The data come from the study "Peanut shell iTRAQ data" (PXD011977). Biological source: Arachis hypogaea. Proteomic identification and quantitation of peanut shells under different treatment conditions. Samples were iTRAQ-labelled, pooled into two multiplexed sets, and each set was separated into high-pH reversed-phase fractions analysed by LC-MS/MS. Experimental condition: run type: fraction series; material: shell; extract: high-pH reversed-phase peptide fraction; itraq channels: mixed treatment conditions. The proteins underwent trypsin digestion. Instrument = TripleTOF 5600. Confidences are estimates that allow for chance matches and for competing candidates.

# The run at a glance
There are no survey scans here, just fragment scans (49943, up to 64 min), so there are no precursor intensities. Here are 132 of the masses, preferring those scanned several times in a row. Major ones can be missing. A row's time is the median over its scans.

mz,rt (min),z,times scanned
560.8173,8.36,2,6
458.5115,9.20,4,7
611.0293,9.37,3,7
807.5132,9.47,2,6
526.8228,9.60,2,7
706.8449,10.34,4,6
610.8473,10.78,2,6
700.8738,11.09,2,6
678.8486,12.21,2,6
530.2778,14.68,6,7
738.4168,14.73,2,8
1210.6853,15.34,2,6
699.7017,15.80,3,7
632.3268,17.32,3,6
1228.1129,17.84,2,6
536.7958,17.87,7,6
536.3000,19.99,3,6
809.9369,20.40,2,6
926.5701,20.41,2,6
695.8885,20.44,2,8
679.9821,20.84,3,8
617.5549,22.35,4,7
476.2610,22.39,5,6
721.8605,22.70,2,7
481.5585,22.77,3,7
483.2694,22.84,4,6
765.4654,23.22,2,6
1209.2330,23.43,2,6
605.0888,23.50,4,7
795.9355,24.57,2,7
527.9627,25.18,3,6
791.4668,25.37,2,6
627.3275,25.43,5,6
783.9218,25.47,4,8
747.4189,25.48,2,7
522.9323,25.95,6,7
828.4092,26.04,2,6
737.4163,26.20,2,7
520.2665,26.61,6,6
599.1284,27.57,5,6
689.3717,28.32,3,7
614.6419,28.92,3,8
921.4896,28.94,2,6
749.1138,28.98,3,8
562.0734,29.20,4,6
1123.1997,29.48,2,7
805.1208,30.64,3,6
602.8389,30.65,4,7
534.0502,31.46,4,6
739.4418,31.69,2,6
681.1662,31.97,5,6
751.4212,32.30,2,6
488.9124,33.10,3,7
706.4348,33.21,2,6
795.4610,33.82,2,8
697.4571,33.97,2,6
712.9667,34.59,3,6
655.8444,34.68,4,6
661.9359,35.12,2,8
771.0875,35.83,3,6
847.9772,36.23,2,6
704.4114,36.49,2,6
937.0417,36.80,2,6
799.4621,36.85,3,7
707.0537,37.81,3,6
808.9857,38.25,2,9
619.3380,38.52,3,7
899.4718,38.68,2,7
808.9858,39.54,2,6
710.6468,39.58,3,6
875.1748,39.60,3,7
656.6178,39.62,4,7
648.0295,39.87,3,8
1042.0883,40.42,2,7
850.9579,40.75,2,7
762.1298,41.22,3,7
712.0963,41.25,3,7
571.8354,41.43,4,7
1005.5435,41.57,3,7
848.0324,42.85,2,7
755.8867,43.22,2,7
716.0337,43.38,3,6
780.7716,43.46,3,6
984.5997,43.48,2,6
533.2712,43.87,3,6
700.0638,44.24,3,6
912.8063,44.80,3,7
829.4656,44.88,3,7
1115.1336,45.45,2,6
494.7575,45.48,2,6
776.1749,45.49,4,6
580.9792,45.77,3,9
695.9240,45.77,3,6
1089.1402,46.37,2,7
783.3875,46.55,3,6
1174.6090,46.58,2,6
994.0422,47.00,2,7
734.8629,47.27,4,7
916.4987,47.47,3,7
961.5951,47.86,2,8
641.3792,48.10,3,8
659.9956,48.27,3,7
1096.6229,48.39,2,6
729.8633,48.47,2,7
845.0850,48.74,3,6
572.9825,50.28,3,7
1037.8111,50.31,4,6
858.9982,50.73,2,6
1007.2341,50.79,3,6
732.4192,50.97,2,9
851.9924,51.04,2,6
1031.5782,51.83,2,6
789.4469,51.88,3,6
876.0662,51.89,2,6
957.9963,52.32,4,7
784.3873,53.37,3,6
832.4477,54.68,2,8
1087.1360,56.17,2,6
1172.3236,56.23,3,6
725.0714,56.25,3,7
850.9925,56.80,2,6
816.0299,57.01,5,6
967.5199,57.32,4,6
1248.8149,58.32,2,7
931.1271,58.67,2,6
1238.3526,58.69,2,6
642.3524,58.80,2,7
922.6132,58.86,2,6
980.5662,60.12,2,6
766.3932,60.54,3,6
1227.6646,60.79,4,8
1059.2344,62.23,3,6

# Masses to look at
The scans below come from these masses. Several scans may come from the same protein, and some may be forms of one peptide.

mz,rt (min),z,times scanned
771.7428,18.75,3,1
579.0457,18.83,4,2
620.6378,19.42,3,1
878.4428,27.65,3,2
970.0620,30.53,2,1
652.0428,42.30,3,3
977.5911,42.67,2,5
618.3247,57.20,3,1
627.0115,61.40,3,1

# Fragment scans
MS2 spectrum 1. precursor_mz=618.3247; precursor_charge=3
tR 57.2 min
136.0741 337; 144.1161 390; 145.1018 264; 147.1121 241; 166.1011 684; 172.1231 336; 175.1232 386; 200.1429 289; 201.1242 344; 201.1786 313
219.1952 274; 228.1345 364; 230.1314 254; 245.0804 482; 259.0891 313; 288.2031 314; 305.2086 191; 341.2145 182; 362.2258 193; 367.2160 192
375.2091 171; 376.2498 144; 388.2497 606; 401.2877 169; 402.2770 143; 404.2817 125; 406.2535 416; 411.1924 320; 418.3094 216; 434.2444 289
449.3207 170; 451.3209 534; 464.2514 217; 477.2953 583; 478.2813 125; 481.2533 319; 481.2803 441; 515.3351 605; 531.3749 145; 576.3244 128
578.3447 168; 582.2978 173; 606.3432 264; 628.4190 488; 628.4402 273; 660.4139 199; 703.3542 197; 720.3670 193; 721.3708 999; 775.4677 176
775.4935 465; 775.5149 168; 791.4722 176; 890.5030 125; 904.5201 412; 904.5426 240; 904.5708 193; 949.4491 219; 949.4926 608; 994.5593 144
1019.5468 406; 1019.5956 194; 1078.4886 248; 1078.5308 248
Fragment ions: 175.1232: y1+, 288.2031: y2+, 388.2497: y6++, 401.2877: y3+, 406.2535: b1+, 477.2953: b2+, 515.3351: y4+, 578.3447: a3+, 606.3432: b3+, 628.4190: y5+, 703.3542: b4-H2O+, 721.3708: b4+, 775.4935: y6+, 904.5201: y7+, 949.4926: b6+, 1019.5468: y8+, 1078.5308: b7+
Interpretation: [iTRAQ8plex]-TAEDLDEFLNLIR
Probability: 99%
Source protein: a variant or close relative of Mitochondrial proton/calcium exchanger protein (Ahy_B04g073608, A0A444ZQW9)

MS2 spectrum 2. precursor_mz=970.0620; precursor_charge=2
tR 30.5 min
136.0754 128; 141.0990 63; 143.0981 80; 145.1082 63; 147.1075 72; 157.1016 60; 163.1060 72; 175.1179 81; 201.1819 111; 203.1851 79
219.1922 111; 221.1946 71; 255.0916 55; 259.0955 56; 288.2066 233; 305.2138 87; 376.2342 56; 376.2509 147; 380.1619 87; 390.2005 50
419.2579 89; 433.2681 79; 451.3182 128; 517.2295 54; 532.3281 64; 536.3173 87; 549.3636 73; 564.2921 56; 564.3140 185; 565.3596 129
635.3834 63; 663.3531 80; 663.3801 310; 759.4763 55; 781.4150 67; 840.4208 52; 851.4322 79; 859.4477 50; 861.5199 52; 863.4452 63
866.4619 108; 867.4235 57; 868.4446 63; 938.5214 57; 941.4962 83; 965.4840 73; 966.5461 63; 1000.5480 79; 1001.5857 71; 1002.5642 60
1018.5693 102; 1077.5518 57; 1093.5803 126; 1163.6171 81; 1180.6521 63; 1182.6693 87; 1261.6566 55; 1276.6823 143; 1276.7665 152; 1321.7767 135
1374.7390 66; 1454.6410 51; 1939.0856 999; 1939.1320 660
Fragment ions: 305.2138: intact tag, 376.2509: b1+, 433.2681: b2+, 451.3182: y1+, 536.3173: a3+, 564.3140: b3+, 565.3596: y3+, 635.3834: a4+, 663.3801: b4+, 938.5214: y6+, 1001.5857: b7+, 1261.6566: b9+, 1374.7390: b10+, 1939.0856: parent+
Interpretation: [iTRAQ8plex]-AGMVPLQMELGGK[iTRAQ8plex]
Probability: 99%
Source protein: a variant or close relative of NADP-dependent glyceraldehyde-3-phosphate dehydrogenase (Ahy_A06g030536, A0A445CWK8)

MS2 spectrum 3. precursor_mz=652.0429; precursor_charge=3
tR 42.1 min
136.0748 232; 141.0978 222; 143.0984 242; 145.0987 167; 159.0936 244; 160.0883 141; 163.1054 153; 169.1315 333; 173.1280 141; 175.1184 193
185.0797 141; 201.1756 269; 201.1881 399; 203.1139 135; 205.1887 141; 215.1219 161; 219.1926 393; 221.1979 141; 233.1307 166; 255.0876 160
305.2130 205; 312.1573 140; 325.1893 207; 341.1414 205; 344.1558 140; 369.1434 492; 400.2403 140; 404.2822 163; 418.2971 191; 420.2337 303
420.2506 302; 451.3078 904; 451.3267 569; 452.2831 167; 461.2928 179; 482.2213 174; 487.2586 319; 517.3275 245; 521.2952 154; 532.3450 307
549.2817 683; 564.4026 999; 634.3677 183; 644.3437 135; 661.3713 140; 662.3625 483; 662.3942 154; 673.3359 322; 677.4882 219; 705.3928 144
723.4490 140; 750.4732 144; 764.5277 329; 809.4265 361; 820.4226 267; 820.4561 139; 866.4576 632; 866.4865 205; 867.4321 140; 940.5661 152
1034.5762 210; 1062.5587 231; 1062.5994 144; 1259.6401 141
Fragment ions: 305.2130: intact tag, 325.1893: internal PVQ, 420.2337: b1+, 451.3267: y1+, 521.2952: a2+, 549.2817: b2+, 564.4026: y2+, 634.3677: a3+, 644.3437: b3-H2O+, 662.3625: b3+, 677.4882: y3+, 764.5277: y4+, 809.4265: b4+, 866.4576: b5+, 1034.5762: a7+, 1062.5587: b7+, 1259.6401: b9-H2O+
Interpretation: [iTRAQ8plex]-DEIFGPVQSILK[iTRAQ8plex]
Probability: 99%
Source protein: aldehyde dehydrogenase (NAD(+)) (Ahy_B01g054897, A0A445AUI1)

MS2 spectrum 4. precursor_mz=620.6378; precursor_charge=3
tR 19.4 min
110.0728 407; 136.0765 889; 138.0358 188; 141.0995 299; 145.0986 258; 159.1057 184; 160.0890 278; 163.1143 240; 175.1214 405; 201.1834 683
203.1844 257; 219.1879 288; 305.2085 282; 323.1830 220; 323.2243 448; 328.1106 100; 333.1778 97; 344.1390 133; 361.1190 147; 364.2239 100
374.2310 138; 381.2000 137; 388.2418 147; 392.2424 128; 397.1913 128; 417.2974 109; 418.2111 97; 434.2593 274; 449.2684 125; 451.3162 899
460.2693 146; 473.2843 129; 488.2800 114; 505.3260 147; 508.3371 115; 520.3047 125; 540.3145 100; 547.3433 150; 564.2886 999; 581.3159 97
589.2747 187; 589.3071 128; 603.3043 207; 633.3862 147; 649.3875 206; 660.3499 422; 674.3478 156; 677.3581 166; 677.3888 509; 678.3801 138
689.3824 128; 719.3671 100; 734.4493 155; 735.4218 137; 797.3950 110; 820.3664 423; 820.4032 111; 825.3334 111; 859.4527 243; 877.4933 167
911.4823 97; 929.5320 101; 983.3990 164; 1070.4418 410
Fragment ions: 136.0765: immonium Y, 175.1214: y1+, 361.1190: internal C[Carbamidomethyl]AE, 392.2424: b1+, 449.2684: b2+, 564.2886: b3+, 649.3875: a4+, 677.3888: b4+, 820.3664: y7+, 877.4933: b6+, 1070.4418: y9+
Interpretation: [iTRAQ8plex]-SGDLISYC[Carbamidomethyl]AEEGVR
Probability: 99%
Source protein: NADP-dependent glyceraldehyde-3-phosphate dehydrogenase (Ahy_A06g030536, A0A445CWK8)

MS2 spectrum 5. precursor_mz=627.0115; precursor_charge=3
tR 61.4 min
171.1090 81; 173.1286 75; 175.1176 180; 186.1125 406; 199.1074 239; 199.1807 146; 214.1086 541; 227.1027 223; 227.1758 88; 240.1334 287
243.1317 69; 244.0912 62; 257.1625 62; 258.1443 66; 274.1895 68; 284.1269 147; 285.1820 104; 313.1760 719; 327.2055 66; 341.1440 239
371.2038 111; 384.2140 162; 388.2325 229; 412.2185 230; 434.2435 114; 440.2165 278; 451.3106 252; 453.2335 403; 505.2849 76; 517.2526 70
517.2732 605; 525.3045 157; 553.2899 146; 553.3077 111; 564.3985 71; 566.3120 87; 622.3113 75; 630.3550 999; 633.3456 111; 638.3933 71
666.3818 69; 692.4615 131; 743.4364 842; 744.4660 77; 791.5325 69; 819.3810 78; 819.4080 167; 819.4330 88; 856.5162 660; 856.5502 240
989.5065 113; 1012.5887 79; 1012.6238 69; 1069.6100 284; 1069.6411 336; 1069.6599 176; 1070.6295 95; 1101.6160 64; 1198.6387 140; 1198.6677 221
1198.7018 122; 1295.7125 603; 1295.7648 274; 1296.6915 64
Fragment ions: no ion series assigned
Interpretation: none found

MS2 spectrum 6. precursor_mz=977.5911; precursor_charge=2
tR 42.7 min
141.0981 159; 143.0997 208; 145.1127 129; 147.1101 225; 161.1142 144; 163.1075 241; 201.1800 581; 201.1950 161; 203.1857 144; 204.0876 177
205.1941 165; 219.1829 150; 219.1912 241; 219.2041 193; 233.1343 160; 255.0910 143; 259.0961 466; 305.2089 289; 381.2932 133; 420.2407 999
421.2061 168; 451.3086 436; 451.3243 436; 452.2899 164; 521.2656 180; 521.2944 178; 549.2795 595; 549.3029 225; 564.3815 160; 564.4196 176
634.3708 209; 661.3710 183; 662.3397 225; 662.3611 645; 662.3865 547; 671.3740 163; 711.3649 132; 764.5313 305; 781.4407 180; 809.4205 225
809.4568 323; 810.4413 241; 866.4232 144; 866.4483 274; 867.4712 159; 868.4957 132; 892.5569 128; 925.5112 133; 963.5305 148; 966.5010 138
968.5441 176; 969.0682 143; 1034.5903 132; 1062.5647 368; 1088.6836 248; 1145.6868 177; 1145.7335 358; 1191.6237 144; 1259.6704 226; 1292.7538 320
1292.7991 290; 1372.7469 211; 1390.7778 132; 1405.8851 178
Same neutral mass as scan 3, at another charge. Recurring here: that scan's b1+, b2+, b3+, b4+, b5+, b7+, y1+ and y4+.
Fragment ions: 420.2407: b1+, 451.3243: y1+, 521.2944: a2+, 549.2795: b2+, 634.3708: a3+, 662.3611: b3+, 764.5313: y4+, 781.4407: a4+, 809.4205: b4+, 866.4483: b5+, 969.0682: parent-NH3++, 1034.5903: a7+, 1062.5647: b7+, 1088.6836: y7+, 1145.7335: y8+, 1259.6704: b9-H2O+, 1292.7991: y9+, 1372.7469: b10-H2O+, 1390.7778: b10+, 1405.8851: y10+
Interpretation: [iTRAQ8plex]-DEIFGPVQSILK[iTRAQ8plex]
Probability: 99%
Source protein: aldehyde dehydrogenase (NAD(+)) (Ahy_B01g054897, A0A445AUI1)

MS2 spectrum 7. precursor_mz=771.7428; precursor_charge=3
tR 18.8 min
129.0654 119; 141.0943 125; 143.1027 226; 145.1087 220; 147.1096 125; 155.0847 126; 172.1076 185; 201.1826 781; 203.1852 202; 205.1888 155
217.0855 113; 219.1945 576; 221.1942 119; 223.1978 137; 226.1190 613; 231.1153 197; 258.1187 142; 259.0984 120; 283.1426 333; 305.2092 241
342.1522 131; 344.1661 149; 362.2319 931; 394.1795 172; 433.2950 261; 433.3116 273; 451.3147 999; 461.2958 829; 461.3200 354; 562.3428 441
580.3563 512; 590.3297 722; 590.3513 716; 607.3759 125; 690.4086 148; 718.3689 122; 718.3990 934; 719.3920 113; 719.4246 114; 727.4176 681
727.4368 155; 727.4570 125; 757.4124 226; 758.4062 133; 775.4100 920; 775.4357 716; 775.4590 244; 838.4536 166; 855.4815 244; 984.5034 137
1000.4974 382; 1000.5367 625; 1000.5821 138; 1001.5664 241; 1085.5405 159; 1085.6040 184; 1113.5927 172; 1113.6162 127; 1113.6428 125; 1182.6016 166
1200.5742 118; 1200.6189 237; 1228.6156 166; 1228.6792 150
Fragment ions: 226.1190: internal PQ, 305.2092: intact tag, 362.2319: b1+, 433.3116: a2+, 451.3147: y1+, 461.2958: b2+, 562.3428: a3+, 580.3563: y2+, 590.3513: b3+, 690.4086: a4+, 718.3990: b4+, 727.4368: y3+, 757.4124: b5-H2O+, 758.4062: b5-NH3+, 775.4357: b5+, 838.4536: y4-NH3+, 855.4815: y4+, 1000.5367: b7+, 1113.6162: b8+, 1182.6016: y7-H2O+, 1200.6189: y7+
Interpretation: [iTRAQ8plex]-GVEQGPQIDTEQFEK[iTRAQ8plex]
Probability: 99%
Source protein: aldehyde dehydrogenase (NAD(+)) (Ahy_B01g054897, A0A445AUI1)

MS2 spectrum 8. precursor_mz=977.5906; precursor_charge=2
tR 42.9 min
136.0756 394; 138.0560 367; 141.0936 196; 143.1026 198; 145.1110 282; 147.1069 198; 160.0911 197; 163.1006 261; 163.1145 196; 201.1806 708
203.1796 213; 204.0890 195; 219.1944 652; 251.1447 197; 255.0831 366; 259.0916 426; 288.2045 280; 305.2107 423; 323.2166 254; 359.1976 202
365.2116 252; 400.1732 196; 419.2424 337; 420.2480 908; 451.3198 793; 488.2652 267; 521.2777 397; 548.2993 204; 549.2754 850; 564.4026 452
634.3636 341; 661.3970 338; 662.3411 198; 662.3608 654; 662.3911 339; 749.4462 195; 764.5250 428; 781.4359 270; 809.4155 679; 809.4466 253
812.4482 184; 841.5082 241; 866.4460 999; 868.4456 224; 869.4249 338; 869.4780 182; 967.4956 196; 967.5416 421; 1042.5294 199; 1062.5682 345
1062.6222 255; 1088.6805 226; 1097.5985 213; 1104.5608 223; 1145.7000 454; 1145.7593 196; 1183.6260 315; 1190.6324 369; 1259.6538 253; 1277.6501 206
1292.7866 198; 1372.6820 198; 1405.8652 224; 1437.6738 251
The same precursor as scan 6 and at about the same time. The peaks in common include scan 6's b3+, b5+, b7+, y1+, y4+, y7+, y9+ and y10+.
Fragment ions: 305.2107: intact tag, 451.3198: y1+, 521.2777: a2+, 549.2754: b2+, 564.4026: y2+, 634.3636: a3+, 662.3608: b3+, 764.5250: y4+, 781.4359: a4+, 809.4466: b4+, 866.4460: b5+, 1062.5682: b7+, 1088.6805: y7+, 1145.7000: y8+, 1190.6324: b8+, 1259.6538: b9-H2O+, 1277.6501: b9+, 1292.7866: y9+, 1405.8652: y10+
Interpretation: [iTRAQ8plex]-DEIFGPVQSILK[iTRAQ8plex]
Probability: 99%
Source protein: aldehyde dehydrogenase (NAD(+)) (Ahy_B01g054897, A0A445AUI1)

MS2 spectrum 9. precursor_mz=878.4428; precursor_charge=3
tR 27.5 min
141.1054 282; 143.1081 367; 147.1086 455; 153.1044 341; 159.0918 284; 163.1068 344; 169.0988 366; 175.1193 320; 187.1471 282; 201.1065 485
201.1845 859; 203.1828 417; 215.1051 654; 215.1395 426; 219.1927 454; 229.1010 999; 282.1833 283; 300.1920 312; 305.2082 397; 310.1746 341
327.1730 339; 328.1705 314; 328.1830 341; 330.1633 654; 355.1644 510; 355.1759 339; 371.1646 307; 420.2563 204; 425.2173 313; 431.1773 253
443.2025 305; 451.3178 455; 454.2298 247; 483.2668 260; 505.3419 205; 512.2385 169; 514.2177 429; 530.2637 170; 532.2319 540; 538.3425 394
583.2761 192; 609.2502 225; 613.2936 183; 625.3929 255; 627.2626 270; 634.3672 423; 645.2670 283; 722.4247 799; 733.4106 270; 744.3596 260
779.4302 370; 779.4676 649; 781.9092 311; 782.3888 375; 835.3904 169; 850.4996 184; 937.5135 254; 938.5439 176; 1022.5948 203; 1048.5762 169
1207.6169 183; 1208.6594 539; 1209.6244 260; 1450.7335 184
Fragment ions: 215.1051: b2+, 300.1920: a3+, 310.1746: b3-H2O+, 328.1705: internal VPM, 328.1830: b3+, 355.1644: internal PAGE, 431.1773: internal LDSD, 451.3178: y1+, 512.2385: b5-H2O+, 538.3425: y2+, 625.3929: y3+, 627.2626: b6-H2O+, 645.2670: b6+, 722.4247: y4+, 779.4676: y5+, 781.9092: y14++, 850.4996: y6+, 937.5135: y7+, 1208.6594: y10+
Interpretation: [Acetyl]-ATLDSDVPMVPAGEPSSSAGPSSK[iTRAQ8plex]
Probability: 99%
Source protein: Zinc finger RING-H2-type domain-containing protein (Ahy_A08g039633, A0A445BWU0)

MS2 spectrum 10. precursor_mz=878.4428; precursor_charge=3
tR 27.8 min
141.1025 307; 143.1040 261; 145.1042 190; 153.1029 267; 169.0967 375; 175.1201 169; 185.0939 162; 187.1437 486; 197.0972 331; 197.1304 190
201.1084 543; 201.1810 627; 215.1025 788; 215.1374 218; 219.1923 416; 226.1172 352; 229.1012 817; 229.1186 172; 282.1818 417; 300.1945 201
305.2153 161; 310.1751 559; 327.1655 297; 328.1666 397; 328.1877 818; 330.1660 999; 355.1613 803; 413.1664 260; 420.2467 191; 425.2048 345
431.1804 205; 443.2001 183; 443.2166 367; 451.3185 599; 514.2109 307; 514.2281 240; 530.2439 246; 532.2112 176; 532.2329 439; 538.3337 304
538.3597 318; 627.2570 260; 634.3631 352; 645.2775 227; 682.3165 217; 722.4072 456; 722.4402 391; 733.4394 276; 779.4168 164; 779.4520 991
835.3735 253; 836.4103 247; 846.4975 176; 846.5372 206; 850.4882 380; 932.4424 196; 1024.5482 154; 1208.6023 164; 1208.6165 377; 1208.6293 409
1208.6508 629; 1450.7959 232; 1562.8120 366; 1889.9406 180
Same precursor as scan 9 and at about the same time. Shared peaks include that scan's b2+, b3+, b6+, y1+, y4+, y5+, y6+ and y10+.
Fragment ions: 215.1025: b2+, 226.1172: internal PAG, 300.1945: a3+, 305.2153: intact tag, 310.1751: b3-H2O+, 328.1877: b3+, 330.1660: internal TLD, 355.1613: internal PAGE, 425.2048: b4-H2O+, 431.1804: internal LDSD, 443.2001: internal DVPM, 443.2166: b4+, 451.3185: y1+, 530.2439: b5+, 538.3597: y2+, 627.2570: b6-H2O+, 645.2775: b6+, 722.4402: y4+, 779.4520: y5+, 850.4882: y6+, 1024.5482: y8+, 1208.6508: y10+, 1562.8120: y14+, 1889.9406: y17+
Interpretation: [Acetyl]-ATLDSDVPMVPAGEPSSSAGPSSK[iTRAQ8plex]
Probability: 99%
Source protein: Zinc finger RING-H2-type domain-containing protein (Ahy_A08g039633, A0A445BWU0)

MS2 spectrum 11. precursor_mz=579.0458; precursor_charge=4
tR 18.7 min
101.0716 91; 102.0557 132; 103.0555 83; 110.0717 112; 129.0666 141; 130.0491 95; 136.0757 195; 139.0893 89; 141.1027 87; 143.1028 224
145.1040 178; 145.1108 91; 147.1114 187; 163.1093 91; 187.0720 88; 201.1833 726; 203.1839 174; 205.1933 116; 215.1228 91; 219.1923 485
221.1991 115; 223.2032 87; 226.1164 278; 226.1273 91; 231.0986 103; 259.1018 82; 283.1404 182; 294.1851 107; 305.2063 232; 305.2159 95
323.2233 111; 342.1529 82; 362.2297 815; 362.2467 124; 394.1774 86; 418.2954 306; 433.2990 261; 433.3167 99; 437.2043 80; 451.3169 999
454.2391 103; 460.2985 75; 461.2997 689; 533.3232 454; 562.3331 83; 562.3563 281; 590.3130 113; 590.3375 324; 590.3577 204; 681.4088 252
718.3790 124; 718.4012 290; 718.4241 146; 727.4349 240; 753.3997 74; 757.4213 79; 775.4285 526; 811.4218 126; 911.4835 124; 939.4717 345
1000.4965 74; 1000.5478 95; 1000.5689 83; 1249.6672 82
The same neutral mass as scan 7, at another charge and at about the same time. Recurring here: that scan's b1+, b2+, b3+, b4+, b5+, b7+, y1+ and y3+.
Fragment ions: 101.0716: immonium Q, 102.0557: immonium E, 283.1404: internal QGP, 362.2297: b1+, 433.2990: a2+, 451.3169: y1+, 461.2997: b2+, 562.3563: a3+, 590.3375: b3+, 718.4012: b4+, 727.4349: y3+, 757.4213: b5-H2O+, 775.4285: b5+, 1000.5478: b7+
Interpretation: [iTRAQ8plex]-GVEQGPQIDTEQFEK[iTRAQ8plex]
Probability: 99%
Source protein: aldehyde dehydrogenase (NAD(+)) (Ahy_B01g054897, A0A445AUI1)

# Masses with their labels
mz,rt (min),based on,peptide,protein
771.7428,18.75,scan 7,[iTRAQ8plex]-GVEQGPQIDTEQFEK[iTRAQ8plex],aldehyde dehydrogenase (NAD(+)) (A0A445AUI1)
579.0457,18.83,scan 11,[iTRAQ8plex]-GVEQGPQIDTEQFEK[iTRAQ8plex],aldehyde dehydrogenase (NAD(+)) (A0A445AUI1)
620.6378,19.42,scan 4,[iTRAQ8plex]-SGDLISYC[Carbamidomethyl]AEEGVR,NADP-dependent glyceraldehyde-3-phosphate dehydrogenase (A0A445CWK8)
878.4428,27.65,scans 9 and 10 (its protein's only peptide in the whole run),[Acetyl]-ATLDSDVPMVPAGEPSSSAGPSSK[iTRAQ8plex],Zinc finger RING-H2-type domain-containing protein (A0A445BWU0) (rests on one peptide)
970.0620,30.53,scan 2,[iTRAQ8plex]-AGMVPLQMELGGK[iTRAQ8plex],a variant or close relative of NADP-dependent glyceraldehyde-3-phosphate dehydrogenase (A0A445CWK8)
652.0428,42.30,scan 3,[iTRAQ8plex]-DEIFGPVQSILK[iTRAQ8plex],aldehyde dehydrogenase (NAD(+)) (A0A445AUI1)
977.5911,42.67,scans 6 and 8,[iTRAQ8plex]-DEIFGPVQSILK[iTRAQ8plex],aldehyde dehydrogenase (NAD(+)) (A0A445AUI1)
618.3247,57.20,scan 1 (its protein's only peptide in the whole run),[iTRAQ8plex]-TAEDLDEFLNLIR,a variant or close relative of Mitochondrial proton/calcium exchanger protein (A0A444ZQW9) (rests on one peptide)
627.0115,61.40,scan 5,not assigned,-

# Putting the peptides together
- Scans 2 and 4: 2 peptides of NADP-dependent glyceraldehyde-3-phosphate dehydrogenase (Ahy_A06g030536, A0A445CWK8) or of its close relatives.
- Scans 3, 6, 7, 8 and 11: 2 peptides of aldehyde dehydrogenase (NAD(+)) (Ahy_B01g054897, A0A445AUI1). These scans cover residues 377-391 and 437-448 of its 540 residues.